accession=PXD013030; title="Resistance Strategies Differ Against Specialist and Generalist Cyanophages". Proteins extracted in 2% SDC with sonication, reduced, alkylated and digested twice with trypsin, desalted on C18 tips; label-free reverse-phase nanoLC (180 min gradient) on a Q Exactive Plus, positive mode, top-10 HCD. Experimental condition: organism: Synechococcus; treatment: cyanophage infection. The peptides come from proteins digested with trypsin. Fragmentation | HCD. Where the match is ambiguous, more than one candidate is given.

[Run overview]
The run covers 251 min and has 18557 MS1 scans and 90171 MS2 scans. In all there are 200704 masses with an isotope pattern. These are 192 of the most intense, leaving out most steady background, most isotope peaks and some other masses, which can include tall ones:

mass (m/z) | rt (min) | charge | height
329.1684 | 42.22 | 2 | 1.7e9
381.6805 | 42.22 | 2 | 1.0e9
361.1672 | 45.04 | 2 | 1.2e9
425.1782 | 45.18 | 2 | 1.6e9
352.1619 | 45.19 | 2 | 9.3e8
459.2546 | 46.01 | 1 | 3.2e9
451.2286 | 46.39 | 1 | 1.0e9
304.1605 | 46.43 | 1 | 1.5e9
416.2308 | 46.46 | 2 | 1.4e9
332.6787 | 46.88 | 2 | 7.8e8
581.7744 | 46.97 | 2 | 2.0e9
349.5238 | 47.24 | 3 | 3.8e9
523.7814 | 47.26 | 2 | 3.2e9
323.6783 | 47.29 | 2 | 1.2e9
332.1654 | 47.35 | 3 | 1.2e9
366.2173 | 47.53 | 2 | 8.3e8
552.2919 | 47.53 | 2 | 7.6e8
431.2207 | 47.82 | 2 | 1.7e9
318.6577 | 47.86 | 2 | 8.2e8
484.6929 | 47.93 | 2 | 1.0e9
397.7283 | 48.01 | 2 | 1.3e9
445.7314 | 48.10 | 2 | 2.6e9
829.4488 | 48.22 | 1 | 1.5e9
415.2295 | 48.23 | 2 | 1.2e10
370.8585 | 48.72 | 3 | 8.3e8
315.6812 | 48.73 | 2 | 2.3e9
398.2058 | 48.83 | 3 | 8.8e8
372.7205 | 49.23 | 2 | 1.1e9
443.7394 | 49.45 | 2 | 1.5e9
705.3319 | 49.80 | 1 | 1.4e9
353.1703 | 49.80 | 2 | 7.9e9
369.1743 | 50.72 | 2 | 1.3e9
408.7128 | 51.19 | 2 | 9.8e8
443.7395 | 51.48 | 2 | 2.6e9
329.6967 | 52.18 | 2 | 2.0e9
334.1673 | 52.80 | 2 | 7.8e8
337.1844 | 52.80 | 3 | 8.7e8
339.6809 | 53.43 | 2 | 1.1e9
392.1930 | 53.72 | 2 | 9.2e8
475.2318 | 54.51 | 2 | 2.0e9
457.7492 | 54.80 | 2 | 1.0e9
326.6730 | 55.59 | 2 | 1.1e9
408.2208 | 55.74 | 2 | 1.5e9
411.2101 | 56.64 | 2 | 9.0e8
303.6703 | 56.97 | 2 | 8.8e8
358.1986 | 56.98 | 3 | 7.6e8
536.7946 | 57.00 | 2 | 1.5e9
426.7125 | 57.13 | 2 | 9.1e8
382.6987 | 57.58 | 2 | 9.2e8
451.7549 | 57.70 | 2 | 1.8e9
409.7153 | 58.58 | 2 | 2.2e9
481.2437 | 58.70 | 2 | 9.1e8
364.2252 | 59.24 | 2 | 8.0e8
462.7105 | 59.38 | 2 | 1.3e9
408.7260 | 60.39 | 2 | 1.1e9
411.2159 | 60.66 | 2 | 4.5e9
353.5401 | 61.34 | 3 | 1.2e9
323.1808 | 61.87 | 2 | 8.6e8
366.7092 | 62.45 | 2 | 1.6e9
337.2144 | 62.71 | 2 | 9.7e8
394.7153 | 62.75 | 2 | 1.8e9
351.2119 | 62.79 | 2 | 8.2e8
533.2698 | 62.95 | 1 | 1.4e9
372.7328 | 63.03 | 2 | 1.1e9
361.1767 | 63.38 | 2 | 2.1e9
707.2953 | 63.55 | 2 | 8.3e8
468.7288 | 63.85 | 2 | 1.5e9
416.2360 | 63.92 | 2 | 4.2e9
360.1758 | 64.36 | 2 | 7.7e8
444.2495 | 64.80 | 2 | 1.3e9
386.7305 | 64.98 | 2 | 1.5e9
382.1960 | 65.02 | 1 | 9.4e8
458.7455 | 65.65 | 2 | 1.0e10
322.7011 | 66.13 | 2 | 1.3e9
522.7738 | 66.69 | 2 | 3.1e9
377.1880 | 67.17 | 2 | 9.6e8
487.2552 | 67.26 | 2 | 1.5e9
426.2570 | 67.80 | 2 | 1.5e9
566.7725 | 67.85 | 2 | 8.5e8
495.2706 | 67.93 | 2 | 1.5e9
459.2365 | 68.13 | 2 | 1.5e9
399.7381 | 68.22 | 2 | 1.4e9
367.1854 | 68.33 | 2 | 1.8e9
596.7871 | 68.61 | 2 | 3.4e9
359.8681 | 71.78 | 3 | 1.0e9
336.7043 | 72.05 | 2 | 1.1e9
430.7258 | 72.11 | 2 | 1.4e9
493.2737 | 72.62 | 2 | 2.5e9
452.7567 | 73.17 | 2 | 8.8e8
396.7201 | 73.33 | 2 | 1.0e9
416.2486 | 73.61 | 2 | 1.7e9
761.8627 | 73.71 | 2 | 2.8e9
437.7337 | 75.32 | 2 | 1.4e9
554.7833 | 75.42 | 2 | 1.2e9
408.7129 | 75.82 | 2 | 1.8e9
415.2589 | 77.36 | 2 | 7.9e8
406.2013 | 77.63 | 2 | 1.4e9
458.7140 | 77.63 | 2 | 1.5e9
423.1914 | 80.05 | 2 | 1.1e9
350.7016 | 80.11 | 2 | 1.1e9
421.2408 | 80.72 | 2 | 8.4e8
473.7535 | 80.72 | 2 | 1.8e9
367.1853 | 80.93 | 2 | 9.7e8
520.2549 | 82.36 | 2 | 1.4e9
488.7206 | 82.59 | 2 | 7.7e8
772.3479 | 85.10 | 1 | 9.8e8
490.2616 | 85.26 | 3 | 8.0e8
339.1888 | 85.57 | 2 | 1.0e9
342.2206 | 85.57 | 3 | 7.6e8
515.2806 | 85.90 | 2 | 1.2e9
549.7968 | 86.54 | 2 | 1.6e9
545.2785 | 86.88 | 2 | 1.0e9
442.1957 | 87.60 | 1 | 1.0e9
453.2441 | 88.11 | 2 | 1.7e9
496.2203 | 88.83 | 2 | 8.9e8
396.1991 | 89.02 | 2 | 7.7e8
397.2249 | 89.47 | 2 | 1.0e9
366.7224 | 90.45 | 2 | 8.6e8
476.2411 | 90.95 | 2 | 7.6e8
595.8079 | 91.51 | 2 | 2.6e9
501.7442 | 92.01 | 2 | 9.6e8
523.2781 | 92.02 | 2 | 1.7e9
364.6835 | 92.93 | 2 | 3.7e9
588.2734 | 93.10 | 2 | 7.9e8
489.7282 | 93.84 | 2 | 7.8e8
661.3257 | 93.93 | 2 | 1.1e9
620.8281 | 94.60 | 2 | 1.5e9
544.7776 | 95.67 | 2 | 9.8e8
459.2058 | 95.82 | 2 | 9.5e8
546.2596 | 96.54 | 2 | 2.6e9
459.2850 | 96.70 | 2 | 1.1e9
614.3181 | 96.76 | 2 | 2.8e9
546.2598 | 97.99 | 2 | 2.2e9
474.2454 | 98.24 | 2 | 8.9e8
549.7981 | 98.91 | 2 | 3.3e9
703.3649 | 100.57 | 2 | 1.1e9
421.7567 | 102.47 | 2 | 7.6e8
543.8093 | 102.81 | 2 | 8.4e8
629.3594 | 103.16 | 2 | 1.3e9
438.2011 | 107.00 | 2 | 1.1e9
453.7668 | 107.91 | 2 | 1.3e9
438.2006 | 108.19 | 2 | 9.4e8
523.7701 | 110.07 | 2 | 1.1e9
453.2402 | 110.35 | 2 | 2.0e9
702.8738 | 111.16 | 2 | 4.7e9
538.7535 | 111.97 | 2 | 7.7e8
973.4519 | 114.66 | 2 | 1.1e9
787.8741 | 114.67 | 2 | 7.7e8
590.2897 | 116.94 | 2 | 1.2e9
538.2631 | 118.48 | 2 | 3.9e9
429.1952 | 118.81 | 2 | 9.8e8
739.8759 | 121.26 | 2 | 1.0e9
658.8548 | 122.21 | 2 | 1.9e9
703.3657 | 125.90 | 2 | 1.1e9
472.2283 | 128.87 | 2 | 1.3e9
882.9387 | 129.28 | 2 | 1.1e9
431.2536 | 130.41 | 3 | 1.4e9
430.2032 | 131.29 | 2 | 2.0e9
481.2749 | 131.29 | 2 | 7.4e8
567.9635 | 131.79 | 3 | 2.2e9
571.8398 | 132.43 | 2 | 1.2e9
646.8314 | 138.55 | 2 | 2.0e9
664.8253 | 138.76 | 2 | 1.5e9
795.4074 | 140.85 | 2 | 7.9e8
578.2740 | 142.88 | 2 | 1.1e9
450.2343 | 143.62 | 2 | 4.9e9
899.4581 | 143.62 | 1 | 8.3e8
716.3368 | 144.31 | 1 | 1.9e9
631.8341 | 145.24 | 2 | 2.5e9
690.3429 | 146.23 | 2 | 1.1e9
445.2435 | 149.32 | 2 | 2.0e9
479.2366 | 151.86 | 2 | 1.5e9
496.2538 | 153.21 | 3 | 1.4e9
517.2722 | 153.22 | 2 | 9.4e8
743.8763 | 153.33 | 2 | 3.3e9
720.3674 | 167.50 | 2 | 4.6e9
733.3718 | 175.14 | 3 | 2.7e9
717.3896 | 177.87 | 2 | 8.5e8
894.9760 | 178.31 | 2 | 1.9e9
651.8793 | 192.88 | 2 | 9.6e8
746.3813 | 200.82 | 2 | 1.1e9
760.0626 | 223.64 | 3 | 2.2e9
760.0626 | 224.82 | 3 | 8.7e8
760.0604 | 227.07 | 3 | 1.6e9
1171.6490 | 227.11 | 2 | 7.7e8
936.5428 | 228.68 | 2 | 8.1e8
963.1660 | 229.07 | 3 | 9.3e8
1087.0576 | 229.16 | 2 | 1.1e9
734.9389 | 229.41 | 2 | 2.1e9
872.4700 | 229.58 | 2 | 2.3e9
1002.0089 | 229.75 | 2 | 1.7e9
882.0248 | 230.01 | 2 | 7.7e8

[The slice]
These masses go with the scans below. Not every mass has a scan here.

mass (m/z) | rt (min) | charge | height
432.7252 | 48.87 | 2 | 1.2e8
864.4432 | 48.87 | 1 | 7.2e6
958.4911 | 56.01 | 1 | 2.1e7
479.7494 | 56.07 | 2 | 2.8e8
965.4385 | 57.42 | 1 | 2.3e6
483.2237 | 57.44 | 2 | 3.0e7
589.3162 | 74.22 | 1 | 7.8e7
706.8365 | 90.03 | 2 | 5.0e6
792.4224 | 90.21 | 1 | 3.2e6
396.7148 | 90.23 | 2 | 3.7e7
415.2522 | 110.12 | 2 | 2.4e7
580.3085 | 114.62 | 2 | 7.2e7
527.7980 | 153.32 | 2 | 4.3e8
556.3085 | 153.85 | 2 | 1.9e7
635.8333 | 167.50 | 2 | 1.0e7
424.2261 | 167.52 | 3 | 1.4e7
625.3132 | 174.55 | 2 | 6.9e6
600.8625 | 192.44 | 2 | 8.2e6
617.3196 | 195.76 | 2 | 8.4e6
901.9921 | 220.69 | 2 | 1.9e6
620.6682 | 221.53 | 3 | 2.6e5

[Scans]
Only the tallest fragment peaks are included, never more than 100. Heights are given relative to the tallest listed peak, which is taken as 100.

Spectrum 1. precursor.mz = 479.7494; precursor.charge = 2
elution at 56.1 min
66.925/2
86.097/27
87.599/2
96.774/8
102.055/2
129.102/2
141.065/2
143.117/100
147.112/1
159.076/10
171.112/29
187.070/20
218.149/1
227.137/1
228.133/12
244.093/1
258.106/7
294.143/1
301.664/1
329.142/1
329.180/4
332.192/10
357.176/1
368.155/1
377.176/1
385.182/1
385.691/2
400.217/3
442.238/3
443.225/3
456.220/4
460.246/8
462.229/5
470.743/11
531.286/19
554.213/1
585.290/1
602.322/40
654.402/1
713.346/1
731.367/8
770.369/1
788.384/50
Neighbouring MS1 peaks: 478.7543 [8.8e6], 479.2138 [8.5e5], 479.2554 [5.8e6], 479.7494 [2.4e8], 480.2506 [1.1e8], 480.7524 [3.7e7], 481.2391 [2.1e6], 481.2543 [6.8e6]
Top hit: GLGEAAQNAK
ID confidence: secure, 99%
Assignments: {"143.12": "a(2)", "788.38": "y(8)", "602.32": "y(6)", "171.11": "b(2)", "86.10": "imm(L/I)", "187.07": "internal GE", "531.29": "y(5)", "228.13": "b(3)", "470.74": "p-H2O²⁺", "332.19": "y(3)", "159.08": "internal GE-CO", "460.25": "y(4)", "731.37": "y(7)", "258.11": "internal GEA", "329.18": "a(4)", "442.24": "y(9)-H2O²⁺", "443.23": "y(4)-NH3", "102.06": "imm(E)", "385.69": "y(8)-H2O²⁺", "129.10": "y(1)-H2O", "329.14": "internal GEAA", "301.66": "y(6)²⁺", "147.11": "y(1)", "357.18": "b(4)", "385.18": "internal AAQN", "218.15": "y(2)", "585.29": "y(6)-NH3", "770.37": "y(8)-H2O"}

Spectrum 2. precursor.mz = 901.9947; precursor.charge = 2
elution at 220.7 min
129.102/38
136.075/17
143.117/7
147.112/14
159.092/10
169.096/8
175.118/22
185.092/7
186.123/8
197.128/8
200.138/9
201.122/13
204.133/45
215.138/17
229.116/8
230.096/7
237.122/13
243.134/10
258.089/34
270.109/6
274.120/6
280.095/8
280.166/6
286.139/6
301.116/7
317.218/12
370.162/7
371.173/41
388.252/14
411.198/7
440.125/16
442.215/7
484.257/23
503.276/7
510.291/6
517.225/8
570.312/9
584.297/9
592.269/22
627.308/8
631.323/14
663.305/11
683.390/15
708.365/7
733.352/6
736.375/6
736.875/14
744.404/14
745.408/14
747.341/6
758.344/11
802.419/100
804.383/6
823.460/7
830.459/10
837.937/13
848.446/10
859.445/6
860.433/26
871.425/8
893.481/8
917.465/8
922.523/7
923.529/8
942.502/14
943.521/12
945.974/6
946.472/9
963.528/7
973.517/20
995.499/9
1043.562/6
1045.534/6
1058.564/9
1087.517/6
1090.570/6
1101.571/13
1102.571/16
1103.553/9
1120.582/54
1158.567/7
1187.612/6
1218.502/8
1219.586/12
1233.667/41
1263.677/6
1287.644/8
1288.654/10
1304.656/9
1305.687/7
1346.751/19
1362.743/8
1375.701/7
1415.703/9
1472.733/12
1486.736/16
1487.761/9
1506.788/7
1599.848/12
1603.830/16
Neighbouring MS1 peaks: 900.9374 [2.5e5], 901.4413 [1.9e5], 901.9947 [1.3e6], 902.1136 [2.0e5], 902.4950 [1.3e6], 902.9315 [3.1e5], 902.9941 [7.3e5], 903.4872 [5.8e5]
Top hit: KAPC(+57.02)IIFIDELDAIGK
ID confidence: probable, 90%
Assignments: {"802.42": "y(14)²⁺", "1120.58": "y(10)", "204.13": "y(2)", "371.17": "internal PC(+57.02)I", "1233.67": "y(11)", "129.10": "y(1)-H2O", "258.09": "internal PC(+57.02)", "860.43": "y(8)", "484.26": "internal PC(+57.02)II", "973.52": "y(9)", "1346.75": "y(12)", "215.14": "internal EL-CO", "1102.57": "y(10)-H2O", "1486.74": "b(13)", "1603.83": "y(14)", "683.39": "b(6)", "745.41": "y(7)", "147.11": "y(1)", "631.32": "internal PC(+57.02)IIF", "388.25": "y(4)", "744.40": "internal PC(+57.02)IIFI", "837.94": "y(15)²⁺", "201.12": "internal ID-CO", "317.22": "y(3)", "1599.85": "b(14)", "830.46": "b(7)", "243.13": "internal EL", "570.31": "b(5)", "1415.70": "b(12)", "200.14": "b(2)", "1103.55": "y(10)-NH3", "1058.56": "b(9)", "229.12": "internal ID", "169.10": "internal AP", "186.12": "y(2)-H2O", "893.48": "p-NH3²⁺", "1506.79": "y(13)", "503.28": "y(5)", "708.37": "b(12)²⁺", "230.10": "internal PC(+57.02)-CO", "1187.61": "b(10)", "280.17": "b(3)-NH3", "274.12": "internal C(+57.02)I"}

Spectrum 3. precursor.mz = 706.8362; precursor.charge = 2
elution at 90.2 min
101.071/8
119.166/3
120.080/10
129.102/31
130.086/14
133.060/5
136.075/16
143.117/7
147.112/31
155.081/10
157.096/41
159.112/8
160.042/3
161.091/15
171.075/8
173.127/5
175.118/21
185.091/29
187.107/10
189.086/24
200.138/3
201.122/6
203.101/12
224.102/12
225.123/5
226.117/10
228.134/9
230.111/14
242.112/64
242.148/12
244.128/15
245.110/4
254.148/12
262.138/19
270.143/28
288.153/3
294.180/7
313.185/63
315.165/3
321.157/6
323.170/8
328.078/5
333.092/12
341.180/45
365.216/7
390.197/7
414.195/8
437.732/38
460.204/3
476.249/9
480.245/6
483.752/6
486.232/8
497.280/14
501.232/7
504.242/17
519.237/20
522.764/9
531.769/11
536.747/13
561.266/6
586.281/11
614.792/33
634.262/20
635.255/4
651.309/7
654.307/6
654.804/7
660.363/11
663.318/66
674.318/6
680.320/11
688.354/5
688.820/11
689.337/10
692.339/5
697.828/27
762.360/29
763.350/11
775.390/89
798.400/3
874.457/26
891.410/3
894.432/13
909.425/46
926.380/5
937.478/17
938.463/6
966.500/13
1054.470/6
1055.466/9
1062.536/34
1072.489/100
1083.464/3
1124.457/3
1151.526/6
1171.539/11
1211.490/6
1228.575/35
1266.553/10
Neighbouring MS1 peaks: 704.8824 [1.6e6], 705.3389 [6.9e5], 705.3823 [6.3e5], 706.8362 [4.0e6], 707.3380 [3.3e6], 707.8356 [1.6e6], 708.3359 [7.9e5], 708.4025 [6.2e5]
Top hit: SPGVYFKDEQDK
ID confidence: secure, 99%
Assignments: {"1072.49": "y(8)", "663.32": "y(11)²⁺", "242.11": "b(3)", "313.19": "a(4)", "909.43": "y(7)", "341.18": "b(4)", "157.10": "a(2)", "1228.58": "y(10)", "614.79": "y(10)²⁺", "147.11": "y(1)", "129.10": "y(1)-H2O", "185.09": "b(2)", "762.36": "y(6)", "697.83": "p-H2O²⁺", "634.26": "y(5)", "519.24": "y(4)", "262.14": "y(2)", "504.24": "b(5)", "136.08": "imm(Y)", "244.13": "y(2)-H2O", "130.09": "y(1)-NH3", "894.43": "b(8)", "536.75": "y(8)²⁺", "224.10": "b(3)-H2O", "254.15": "internal PGV", "586.28": "y(9)²⁺", "120.08": "imm(F)", "1266.55": "b(11)", "155.08": "internal PG", "1055.47": "y(8)-NH3", "476.25": "a(5)", "323.17": "b(4)-H2O", "101.07": "imm(Q)", "486.23": "b(5)-H2O", "390.20": "y(3)", "654.80": "y(11)-NH3²⁺", "651.31": "b(6)", "501.23": "y(4)-H2O", "1151.53": "b(10)", "654.31": "y(11)-H2O²⁺", "1054.47": "y(8)-H2O", "245.11": "y(2)-NH3", "891.41": "y(7)-H2O"}

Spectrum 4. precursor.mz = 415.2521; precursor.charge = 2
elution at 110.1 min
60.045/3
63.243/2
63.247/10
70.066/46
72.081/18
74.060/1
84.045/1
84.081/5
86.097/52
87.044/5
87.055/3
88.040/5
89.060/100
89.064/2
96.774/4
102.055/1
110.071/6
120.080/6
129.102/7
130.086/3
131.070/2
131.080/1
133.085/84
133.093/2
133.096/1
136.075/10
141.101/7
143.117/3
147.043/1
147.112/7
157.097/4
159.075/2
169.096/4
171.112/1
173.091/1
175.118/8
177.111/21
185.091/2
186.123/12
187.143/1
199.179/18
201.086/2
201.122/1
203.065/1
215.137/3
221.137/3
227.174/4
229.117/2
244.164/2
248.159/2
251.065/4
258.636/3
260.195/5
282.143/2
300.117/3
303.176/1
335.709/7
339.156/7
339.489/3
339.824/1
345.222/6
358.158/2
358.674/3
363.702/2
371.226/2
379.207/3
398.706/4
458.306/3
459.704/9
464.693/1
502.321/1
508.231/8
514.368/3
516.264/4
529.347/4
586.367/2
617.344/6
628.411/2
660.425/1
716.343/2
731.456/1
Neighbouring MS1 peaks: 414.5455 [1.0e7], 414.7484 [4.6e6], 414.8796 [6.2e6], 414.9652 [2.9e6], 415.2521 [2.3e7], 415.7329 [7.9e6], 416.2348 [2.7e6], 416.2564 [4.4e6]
Top hit: unknown

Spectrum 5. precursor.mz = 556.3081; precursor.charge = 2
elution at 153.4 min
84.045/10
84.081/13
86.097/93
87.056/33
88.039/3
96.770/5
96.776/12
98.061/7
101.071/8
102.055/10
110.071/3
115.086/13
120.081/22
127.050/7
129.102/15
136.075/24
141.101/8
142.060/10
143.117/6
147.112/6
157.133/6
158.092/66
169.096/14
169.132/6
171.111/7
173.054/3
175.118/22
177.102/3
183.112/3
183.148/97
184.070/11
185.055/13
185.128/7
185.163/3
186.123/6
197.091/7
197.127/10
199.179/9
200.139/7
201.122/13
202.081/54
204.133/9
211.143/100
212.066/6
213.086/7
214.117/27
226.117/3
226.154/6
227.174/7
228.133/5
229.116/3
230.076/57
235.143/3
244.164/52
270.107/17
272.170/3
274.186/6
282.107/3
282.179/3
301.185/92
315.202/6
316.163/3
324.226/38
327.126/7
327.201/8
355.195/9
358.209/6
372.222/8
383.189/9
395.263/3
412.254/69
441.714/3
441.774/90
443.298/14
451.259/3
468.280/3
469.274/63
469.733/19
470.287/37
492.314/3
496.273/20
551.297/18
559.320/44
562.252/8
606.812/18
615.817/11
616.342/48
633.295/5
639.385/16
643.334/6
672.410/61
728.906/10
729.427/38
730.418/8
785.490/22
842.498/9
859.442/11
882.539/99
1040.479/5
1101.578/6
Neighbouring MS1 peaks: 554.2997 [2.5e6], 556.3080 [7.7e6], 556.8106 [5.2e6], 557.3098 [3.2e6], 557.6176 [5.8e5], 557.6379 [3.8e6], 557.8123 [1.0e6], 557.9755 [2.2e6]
Top hit: unknown

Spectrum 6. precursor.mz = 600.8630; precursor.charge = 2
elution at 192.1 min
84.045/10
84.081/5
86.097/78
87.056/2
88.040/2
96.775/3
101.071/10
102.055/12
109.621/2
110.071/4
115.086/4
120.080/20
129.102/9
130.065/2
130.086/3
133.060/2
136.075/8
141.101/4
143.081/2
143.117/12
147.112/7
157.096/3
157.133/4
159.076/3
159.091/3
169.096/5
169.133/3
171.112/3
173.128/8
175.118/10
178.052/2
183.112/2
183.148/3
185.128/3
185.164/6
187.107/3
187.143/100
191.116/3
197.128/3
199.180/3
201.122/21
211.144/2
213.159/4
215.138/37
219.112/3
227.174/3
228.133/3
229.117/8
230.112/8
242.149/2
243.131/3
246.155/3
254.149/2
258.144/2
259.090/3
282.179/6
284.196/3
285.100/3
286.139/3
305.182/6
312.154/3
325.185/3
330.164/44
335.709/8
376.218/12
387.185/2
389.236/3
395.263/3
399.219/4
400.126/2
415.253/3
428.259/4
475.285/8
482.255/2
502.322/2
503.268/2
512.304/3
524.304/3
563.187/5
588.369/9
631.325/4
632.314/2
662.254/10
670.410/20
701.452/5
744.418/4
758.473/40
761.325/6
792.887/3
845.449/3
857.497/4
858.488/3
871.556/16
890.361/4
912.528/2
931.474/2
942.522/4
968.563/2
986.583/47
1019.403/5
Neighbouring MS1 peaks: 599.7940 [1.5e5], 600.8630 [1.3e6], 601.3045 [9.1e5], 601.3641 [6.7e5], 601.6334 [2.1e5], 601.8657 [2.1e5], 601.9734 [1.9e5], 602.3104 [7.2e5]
Top hit: TLDIGLLVAGTK
ID confidence: secure, 99%
Assignments: {"187.14": "a(2)", "86.10": "imm(L/I)", "986.58": "y(10)", "330.16": "b(3)", "758.47": "y(8)", "215.14": "b(2)", "201.12": "internal LD-CO", "871.56": "y(9)", "143.12": "internal IG-CO", "376.22": "y(4)", "129.10": "y(1)-H2O", "588.37": "y(6)", "230.11": "internal AGT", "229.12": "internal LD", "475.29": "y(5)", "147.11": "y(1)", "185.16": "internal LV-CO", "305.18": "y(3)", "84.08": "imm(K-NH3)", "701.45": "y(7)", "399.22": "internal LDIG", "213.16": "internal LV", "284.20": "internal IGL", "171.11": "internal IG", "130.09": "y(1)-NH3", "199.18": "internal LL-CO", "159.08": "internal GT", "228.13": "internal VAG", "197.13": "b(2)-H2O", "312.15": "b(3)-H2O", "286.14": "internal DIG", "227.17": "internal LL", "88.04": "imm(D)", "482.26": "b(5)-H2O"}

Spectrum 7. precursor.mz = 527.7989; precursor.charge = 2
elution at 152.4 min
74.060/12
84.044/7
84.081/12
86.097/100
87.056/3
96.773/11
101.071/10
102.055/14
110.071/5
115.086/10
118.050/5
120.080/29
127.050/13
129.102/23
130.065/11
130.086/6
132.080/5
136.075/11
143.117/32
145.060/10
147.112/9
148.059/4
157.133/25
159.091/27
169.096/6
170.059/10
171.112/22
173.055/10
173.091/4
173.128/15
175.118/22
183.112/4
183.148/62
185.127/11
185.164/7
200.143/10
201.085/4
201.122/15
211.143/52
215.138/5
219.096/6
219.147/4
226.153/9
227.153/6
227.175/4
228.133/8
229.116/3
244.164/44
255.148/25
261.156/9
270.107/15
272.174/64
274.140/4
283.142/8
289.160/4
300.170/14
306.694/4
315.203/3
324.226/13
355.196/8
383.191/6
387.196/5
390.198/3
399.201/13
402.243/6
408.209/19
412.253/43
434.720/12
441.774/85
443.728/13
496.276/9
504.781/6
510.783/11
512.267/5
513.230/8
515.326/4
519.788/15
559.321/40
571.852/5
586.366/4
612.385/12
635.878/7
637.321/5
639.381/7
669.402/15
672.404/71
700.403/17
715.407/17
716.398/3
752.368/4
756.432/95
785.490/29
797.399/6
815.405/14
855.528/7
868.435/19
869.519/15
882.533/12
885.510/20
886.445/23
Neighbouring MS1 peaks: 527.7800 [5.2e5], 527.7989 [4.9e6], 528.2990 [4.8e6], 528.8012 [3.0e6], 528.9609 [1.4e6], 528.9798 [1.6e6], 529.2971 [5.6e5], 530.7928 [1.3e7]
Top hit: GDPLLFPAPK
ID confidence: favoured, 65%
Competing matches: GDPILFPAPK - outside chance, 35%
Assignments, taking the likeliest candidate: {"86.10": "imm(L/I)", "441.77": "y(8)²⁺", "672.40": "y(6)", "244.16": "y(2)", "412.25": "y(4)", "559.32": "y(5)", "120.08": "imm(F)", "785.49": "y(7)", "129.10": "y(1)-H2O", "270.11": "b(3)", "324.23": "internal PLL", "84.08": "imm(K-NH3)", "882.53": "y(8)", "145.06": "a(2)", "173.06": "b(2)", "226.15": "y(2)-H2O", "496.28": "b(5)", "147.11": "y(1)", "355.20": "a(4)", "639.38": "internal PLLFPA", "383.19": "b(4)", "130.09": "y(1)-NH3", "315.20": "y(3)"}

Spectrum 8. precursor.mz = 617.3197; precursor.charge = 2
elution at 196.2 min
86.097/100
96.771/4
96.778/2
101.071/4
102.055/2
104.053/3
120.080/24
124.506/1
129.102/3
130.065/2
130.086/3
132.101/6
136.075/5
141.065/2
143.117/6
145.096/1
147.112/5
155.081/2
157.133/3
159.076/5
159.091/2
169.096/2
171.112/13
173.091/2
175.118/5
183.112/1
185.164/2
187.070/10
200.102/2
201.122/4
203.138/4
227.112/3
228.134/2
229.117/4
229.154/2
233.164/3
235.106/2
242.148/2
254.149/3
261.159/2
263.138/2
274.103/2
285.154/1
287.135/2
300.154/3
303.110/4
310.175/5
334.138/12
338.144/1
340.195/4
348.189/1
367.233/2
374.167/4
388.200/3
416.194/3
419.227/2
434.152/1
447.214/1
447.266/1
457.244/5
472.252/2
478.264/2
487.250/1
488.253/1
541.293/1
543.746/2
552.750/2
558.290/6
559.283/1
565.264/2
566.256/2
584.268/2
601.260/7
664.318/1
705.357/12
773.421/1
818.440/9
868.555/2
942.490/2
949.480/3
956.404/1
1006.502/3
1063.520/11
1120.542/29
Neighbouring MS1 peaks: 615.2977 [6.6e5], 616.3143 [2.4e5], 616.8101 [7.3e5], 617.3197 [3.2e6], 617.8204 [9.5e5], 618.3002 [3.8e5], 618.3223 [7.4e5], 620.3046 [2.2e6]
Top hit: IGGGMIFTFYK
ID confidence: secure, 99%
Assignments: {"86.10": "imm(L/I)", "1120.54": "y(10)", "120.08": "imm(F)", "171.11": "b(2)", "705.36": "y(5)", "1063.52": "y(9)", "818.44": "y(6)", "558.29": "y(4)", "143.12": "a(2)", "136.08": "imm(Y)", "457.24": "y(3)", "310.18": "y(2)", "147.11": "y(1)", "303.11": "internal GGGM", "416.19": "b(5)", "1006.50": "y(8)", "130.09": "y(1)-NH3", "104.05": "imm(M)", "949.48": "y(7)", "388.20": "a(5)", "129.10": "y(1)-H2O", "233.16": "internal IF-CO", "228.13": "b(3)", "261.16": "internal IF", "285.15": "b(4)"}

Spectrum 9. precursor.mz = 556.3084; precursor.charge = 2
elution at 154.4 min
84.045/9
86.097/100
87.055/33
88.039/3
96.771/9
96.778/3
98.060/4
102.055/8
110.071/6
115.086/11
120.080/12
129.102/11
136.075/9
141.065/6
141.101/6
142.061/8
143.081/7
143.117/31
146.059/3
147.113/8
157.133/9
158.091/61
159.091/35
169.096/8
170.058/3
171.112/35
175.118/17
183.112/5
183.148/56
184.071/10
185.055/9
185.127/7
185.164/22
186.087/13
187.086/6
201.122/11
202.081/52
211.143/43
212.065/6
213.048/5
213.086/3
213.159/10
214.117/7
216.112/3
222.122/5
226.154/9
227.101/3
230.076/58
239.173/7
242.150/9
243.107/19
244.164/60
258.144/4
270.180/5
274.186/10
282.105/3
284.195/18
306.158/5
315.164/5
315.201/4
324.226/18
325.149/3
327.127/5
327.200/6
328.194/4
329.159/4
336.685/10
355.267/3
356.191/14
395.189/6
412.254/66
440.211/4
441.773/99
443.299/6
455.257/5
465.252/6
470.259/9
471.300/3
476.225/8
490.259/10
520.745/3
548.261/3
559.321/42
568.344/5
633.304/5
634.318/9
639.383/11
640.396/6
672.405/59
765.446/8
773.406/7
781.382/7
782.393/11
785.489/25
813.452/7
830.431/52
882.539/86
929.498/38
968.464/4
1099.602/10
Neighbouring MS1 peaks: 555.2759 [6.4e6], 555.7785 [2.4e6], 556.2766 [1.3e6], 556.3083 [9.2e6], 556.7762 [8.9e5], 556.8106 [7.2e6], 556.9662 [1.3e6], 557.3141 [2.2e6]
Top hit: (+57.02)-GDPLLFPAPK
ID confidence: uncertain, 55%
Competing matches: (+57.02)-GDPILFPAPK - outside chance, 20%
Assignments, taking the likeliest candidate: {"86.10": "imm(L/I)", "441.77": "y(8)²⁺", "882.54": "y(8)", "412.25": "y(4)", "244.16": "y(2)", "672.41": "y(6)", "230.08": "b(2)", "183.15": "internal PL-CO", "202.08": "a(2)", "211.14": "internal PL", "559.32": "y(5)", "87.06": "a(1)", "785.49": "y(7)", "324.23": "internal PLL", "120.08": "imm(F)", "639.38": "internal PLLFPA", "129.10": "y(1)-H2O", "226.15": "y(2)-H2O", "169.10": "internal PA", "147.11": "y(1)", "212.07": "b(2)-H2O", "141.10": "internal PA-CO", "327.13": "b(3)", "568.34": "internal PLLFP", "328.19": "y(6)-NH3²⁺", "315.20": "y(3)", "440.21": "b(4)", "88.04": "imm(D)", "213.09": "internal DP"}

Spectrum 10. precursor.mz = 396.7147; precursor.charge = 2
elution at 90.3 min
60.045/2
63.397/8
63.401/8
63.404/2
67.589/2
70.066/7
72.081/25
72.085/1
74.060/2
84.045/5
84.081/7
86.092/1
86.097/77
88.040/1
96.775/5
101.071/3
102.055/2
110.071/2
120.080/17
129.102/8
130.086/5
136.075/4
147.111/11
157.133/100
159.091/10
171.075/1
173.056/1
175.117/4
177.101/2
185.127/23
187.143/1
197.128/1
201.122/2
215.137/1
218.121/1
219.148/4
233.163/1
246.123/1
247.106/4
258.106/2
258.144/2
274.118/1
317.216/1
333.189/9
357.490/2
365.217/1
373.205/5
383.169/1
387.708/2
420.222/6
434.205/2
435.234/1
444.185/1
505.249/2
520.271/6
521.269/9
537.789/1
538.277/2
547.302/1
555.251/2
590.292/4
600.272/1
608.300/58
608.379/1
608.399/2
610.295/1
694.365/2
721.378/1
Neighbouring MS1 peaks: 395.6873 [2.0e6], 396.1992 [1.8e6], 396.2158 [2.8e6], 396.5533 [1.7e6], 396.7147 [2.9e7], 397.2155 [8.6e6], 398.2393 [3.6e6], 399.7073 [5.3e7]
Top hit: AISTSWK
ID confidence: secure, 99%
Assignments: {"157.13": "a(2)", "86.10": "imm(L/I)", "608.30": "y(5)", "185.13": "b(2)", "147.11": "y(1)", "159.09": "imm(W)", "333.19": "y(2)", "521.27": "y(4)", "129.10": "y(1)-H2O", "84.08": "imm(K-NH3)", "420.22": "y(3)", "130.09": "y(1)-NH3", "373.21": "b(4)", "590.29": "y(5)-H2O", "201.12": "internal IS", "387.71": "p-H2O²⁺", "74.06": "imm(T)", "60.05": "imm(S)", "274.12": "internal SW", "246.12": "internal SW-CO", "721.38": "y(6)"}

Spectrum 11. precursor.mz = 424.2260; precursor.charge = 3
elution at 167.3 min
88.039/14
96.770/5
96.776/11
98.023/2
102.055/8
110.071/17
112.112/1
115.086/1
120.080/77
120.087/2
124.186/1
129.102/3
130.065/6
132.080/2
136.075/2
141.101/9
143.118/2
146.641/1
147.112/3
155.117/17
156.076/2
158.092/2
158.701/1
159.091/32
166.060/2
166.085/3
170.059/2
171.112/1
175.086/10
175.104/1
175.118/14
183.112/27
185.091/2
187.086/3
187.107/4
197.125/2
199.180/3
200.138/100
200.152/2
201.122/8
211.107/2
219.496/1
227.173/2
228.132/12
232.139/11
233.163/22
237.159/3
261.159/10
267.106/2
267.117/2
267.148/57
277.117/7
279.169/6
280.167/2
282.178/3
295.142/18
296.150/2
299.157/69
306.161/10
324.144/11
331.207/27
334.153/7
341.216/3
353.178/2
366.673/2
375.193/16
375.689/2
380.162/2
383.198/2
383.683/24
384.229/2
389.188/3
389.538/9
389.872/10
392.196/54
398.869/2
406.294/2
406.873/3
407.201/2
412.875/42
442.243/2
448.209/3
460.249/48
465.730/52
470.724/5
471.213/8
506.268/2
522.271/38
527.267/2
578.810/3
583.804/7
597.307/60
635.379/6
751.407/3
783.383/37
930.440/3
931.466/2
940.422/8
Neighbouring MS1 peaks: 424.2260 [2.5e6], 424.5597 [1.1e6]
Top hit: NLLFWHEVGR
ID confidence: secure, 99%
Assignments: {"200.14": "a(2)", "120.08": "imm(F)", "299.16": "y(5)²⁺", "597.31": "y(5)", "392.20": "y(6)²⁺", "465.73": "y(7)²⁺", "460.25": "y(4)", "522.27": "y(8)²⁺", "783.38": "y(6)", "159.09": "imm(W)", "331.21": "y(3)", "383.68": "y(6)-NH3²⁺", "233.16": "internal LF-CO", "110.07": "imm(H)", "175.12": "y(1)", "228.13": "b(2)", "232.14": "y(2)", "324.14": "internal WH", "261.16": "internal LF", "471.21": "internal FWH", "102.06": "imm(E)", "334.15": "internal FW", "199.18": "internal LL-CO", "578.81": "y(9)²⁺", "341.22": "b(3)", "227.17": "internal LL", "267.11": "internal HE", "442.24": "y(4)-H2O", "211.11": "b(2)-NH3", "158.09": "y(1)-NH3", "296.15": "internal WH-CO"}

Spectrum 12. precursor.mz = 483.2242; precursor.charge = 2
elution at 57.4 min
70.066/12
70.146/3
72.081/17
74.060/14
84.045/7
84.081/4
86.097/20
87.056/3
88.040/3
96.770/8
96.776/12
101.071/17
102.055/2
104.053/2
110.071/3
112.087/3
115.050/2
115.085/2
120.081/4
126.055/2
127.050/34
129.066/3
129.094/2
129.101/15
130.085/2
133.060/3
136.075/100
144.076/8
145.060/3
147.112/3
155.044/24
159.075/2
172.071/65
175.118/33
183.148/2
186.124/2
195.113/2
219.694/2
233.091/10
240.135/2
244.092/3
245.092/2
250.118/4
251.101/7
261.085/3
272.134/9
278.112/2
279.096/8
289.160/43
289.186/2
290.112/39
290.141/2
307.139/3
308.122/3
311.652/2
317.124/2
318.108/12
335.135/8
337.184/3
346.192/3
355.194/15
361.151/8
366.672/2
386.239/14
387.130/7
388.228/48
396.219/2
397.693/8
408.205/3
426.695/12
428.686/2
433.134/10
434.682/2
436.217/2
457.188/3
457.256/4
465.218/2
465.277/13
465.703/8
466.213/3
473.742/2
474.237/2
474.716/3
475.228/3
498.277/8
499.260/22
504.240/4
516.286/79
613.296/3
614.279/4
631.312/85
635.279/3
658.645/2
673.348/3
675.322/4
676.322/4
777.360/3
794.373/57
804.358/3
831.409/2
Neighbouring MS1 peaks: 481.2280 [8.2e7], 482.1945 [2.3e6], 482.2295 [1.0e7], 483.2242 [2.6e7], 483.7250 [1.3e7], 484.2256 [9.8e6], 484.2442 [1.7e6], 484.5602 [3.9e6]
Top hit: GNYDQVNR
ID confidence: probable, 95%
Assignments: {"136.08": "imm(Y)", "631.31": "y(5)", "516.29": "y(4)", "172.07": "b(2)", "794.37": "y(6)", "388.23": "y(3)", "289.16": "y(2)", "175.12": "y(1)", "155.04": "b(2)-NH3", "499.26": "y(4)-NH3", "72.08": "imm(V)", "101.07": "imm(Q)", "318.11": "b(3)-NH3", "433.13": "b(4)-NH3", "272.13": "y(2)-NH3", "397.69": "y(6)²⁺", "279.10": "internal YD", "144.08": "a(2)", "498.28": "y(4)-H2O", "335.14": "b(3)", "84.05": "imm(Q-NH3)", "251.10": "internal YD-CO", "614.28": "y(5)-NH3", "250.12": "internal NY-CO", "88.04": "imm(D)", "307.14": "a(3)", "112.09": "imm(R-NH3)", "613.30": "y(5)-H2O", "87.06": "imm(N)", "244.09": "internal DQ", "317.12": "b(3)-H2O", "278.11": "internal NY"}

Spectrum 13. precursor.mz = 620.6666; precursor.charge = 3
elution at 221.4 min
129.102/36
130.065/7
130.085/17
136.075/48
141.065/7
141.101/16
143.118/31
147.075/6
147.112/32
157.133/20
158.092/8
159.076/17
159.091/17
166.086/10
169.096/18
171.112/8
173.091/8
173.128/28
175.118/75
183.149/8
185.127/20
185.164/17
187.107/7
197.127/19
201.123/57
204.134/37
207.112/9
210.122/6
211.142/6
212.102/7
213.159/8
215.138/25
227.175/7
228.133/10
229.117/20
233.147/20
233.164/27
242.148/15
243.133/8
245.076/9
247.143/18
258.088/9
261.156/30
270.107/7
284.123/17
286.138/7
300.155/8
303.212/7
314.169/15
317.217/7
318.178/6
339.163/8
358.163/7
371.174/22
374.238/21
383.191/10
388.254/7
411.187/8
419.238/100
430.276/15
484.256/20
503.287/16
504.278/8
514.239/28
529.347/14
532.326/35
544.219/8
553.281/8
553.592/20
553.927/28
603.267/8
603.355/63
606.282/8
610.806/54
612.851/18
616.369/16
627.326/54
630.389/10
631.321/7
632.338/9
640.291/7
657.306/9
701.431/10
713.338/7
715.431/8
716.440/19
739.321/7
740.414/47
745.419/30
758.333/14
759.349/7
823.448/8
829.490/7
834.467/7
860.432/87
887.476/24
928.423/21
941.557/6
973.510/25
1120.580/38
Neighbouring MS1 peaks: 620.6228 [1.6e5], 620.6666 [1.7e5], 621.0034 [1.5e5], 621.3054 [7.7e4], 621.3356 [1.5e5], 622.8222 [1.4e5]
Compared with scan 2, the neutral mass is about 57.00 Da heavier. Recurring here: scan 2's y(2), y(3), y(4), y(5), y(7), y(8), y(9) and y(10). Shifted by that mass: that scan's b(5) to 627.33, b(7) to 887.48.
Top hit: (+57.02)-KAPC(+57.02)IIFIDELDAIGK
ID confidence: favoured, 65%
Competing matches: K(+57.02)APC(+57.02)IIFIDELDAIGK - outside chance, 10%
Assignments, taking the likeliest candidate: {"860.43": "y(8)", "627.33": "b(5)", "740.41": "b(6)", "1120.58": "y(10)", "204.13": "y(2)", "129.10": "y(1)-H2O", "147.11": "y(1)", "745.42": "y(7)", "514.24": "b(4)", "973.51": "y(9)", "887.48": "b(7)", "371.17": "internal PC(+57.02)I", "484.26": "internal PC(+57.02)II", "169.10": "b(3)-NH3²⁺", "130.09": "y(1)-NH3", "503.29": "y(5)", "616.37": "y(6)", "314.17": "b(5)²⁺", "242.15": "internal AIG", "300.16": "internal LDA", "631.32": "internal PC(+57.02)IIF", "388.25": "y(4)", "317.22": "y(3)", "187.11": "y(2)-NH3"}

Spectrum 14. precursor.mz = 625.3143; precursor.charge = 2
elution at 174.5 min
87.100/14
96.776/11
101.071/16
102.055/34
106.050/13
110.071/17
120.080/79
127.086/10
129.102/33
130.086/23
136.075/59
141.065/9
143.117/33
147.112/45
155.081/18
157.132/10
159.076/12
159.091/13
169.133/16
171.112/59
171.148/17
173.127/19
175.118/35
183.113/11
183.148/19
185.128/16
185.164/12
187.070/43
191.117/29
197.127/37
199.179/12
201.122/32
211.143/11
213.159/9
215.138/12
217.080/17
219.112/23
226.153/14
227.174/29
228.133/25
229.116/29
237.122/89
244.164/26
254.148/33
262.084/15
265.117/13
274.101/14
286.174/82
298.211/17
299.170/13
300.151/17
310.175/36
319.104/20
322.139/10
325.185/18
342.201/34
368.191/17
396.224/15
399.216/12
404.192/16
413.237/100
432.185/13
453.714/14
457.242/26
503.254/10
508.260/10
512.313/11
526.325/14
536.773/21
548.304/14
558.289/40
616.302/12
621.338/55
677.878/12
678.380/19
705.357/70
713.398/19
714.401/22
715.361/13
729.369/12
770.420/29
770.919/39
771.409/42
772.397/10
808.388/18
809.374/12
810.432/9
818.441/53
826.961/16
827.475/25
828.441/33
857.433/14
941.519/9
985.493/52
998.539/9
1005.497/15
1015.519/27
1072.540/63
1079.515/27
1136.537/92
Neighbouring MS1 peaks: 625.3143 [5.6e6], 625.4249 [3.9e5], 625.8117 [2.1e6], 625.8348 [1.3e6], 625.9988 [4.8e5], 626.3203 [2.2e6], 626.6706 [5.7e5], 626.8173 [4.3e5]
Against scan 8, the neutral mass is about 15.99 Da heavier. The peaks in common include that scan's b(2), b(3), y(1), y(2), y(3), y(4), y(5) and y(6). Shifted by that mass: that scan's b(5) to 432.19, y(9) to 1079.52, y(10) to 1136.54.
Top hit: IGGGM(+15.99)IFTFYK
ID confidence: secure, 99%
Assignments: {"1136.54": "y(10)", "120.08": "imm(F)", "705.36": "y(5)", "1072.54": "y(10)-CH4SO", "171.11": "b(2)", "136.08": "imm(Y)", "818.44": "y(6)", "147.11": "y(1)", "558.29": "y(4)", "310.18": "y(2)", "143.12": "a(2)", "129.10": "y(1)-H2O", "1015.52": "y(9)-CH4SO", "1079.52": "y(9)", "457.24": "y(3)", "228.13": "b(3)", "130.09": "y(1)-NH3", "319.10": "internal GGGM(+15.99)", "368.19": "b(5)-CH4SO", "404.19": "a(5)", "262.08": "internal GGM(+15.99)", "432.19": "b(5)"}

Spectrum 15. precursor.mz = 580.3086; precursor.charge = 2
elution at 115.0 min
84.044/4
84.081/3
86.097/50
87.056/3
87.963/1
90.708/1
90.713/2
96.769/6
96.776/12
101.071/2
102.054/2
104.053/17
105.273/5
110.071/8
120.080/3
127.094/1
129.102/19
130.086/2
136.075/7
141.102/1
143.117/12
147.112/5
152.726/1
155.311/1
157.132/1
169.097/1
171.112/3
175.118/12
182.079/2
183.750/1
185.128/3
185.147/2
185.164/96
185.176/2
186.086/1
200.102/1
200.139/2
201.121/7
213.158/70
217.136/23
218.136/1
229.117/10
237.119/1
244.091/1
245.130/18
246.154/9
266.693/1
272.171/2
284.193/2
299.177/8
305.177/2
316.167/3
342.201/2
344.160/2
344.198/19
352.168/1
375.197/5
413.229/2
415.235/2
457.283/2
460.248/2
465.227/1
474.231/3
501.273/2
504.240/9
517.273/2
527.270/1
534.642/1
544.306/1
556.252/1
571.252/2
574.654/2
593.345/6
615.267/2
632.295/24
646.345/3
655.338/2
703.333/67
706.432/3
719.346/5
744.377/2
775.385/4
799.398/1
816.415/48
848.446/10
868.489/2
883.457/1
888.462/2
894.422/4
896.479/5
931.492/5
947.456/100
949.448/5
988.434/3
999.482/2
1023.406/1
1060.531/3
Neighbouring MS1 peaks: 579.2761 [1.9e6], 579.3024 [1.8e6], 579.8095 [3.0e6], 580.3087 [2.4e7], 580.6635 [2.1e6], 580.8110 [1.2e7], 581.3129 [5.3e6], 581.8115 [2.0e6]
Top hit: VIMLAQEEAR
ID confidence: secure, 99%
Assignments: {"947.46": "y(8)", "185.16": "a(2)", "213.16": "b(2)", "703.33": "y(6)", "86.10": "imm(L/I)", "816.42": "y(7)", "632.30": "y(5)", "217.14": "internal IM-CO", "344.20": "b(3)", "245.13": "internal IM", "104.05": "imm(M)", "175.12": "y(1)", "246.15": "y(2)", "504.24": "y(4)", "375.20": "y(3)", "84.04": "imm(E-H2O)", "316.17": "internal MLA", "1060.53": "y(9)", "185.13": "internal LA", "474.23": "y(8)²⁺", "101.07": "imm(Q)", "615.27": "y(5)-NH3", "457.28": "b(4)", "102.05": "imm(E)", "465.23": "y(8)-H2O²⁺", "157.13": "internal LA-CO", "352.17": "y(6)²⁺", "200.10": "internal AQ"}

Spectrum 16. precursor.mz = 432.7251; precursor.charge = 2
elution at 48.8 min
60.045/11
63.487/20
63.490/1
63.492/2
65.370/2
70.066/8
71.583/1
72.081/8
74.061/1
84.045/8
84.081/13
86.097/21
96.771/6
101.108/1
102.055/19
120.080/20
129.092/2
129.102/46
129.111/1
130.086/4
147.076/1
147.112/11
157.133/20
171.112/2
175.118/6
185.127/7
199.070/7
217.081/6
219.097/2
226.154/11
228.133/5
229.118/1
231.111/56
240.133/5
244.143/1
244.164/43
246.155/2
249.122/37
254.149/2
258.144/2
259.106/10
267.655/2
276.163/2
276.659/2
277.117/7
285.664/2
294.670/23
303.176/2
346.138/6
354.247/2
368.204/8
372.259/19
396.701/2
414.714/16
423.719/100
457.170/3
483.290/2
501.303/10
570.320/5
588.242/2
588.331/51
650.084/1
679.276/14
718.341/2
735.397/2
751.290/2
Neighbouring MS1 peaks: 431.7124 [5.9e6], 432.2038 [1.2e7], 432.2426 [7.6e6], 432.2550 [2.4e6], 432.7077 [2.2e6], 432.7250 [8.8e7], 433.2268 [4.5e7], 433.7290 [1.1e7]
Top hit: EFSEKPK
ID confidence: secure, 99%
Assignments: {"423.72": "p-H2O²⁺", "588.33": "y(5)", "129.10": "y(1)-H2O", "244.16": "y(2)", "249.12": "a(2)", "294.67": "y(5)²⁺", "120.08": "imm(F)", "372.26": "y(3)", "102.06": "a(1)", "84.08": "imm(K-NH3)", "226.15": "y(2)-H2O", "147.11": "y(1)", "60.05": "imm(S)", "259.11": "b(2)-H2O", "501.30": "y(4)", "84.05": "imm(E-H2O)", "368.20": "y(6)²⁺", "70.07": "imm(P)", "277.12": "b(2)", "199.07": "internal SE-H2O", "346.14": "b(3)-H2O", "217.08": "internal SE", "570.32": "y(5)-H2O", "240.13": "internal EK-H2O", "130.09": "y(1)-NH3", "483.29": "y(4)-H2O", "735.40": "y(6)", "354.25": "y(3)-H2O", "258.14": "internal EK", "285.66": "y(5)-H2O²⁺", "718.34": "b(6)", "101.11": "imm(K)"}

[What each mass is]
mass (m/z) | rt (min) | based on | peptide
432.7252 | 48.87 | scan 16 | EFSEKPK
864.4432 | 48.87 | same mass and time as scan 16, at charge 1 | EFSEKPK
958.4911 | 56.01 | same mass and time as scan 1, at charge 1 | GLGEAAQNAK
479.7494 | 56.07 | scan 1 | GLGEAAQNAK
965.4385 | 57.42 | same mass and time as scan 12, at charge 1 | GNYDQVNR
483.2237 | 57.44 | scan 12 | GNYDQVNR
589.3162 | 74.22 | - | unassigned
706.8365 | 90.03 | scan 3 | SPGVYFKDEQDK
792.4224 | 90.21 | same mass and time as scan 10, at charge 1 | AISTSWK
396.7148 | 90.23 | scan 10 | AISTSWK
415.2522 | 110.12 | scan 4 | unassigned
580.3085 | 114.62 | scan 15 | VIMLAQEEAR
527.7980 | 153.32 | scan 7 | GDPLLFPAPK (I or L uncertain)
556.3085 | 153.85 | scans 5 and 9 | (+57.02)-GDPLLFPAPK (uncertain)
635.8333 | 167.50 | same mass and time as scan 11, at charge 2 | NLLFWHEVGR
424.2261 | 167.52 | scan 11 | NLLFWHEVGR
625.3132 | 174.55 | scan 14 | IGGGM(+15.99)IFTFYK
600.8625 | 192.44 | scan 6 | TLDIGLLVAGTK
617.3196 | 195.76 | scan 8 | IGGGMIFTFYK
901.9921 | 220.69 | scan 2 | KAPC(+57.02)IIFIDELDAIGK
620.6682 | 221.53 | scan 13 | (+57.02)-KAPC(+57.02)IIFIDELDAIGK (uncertain)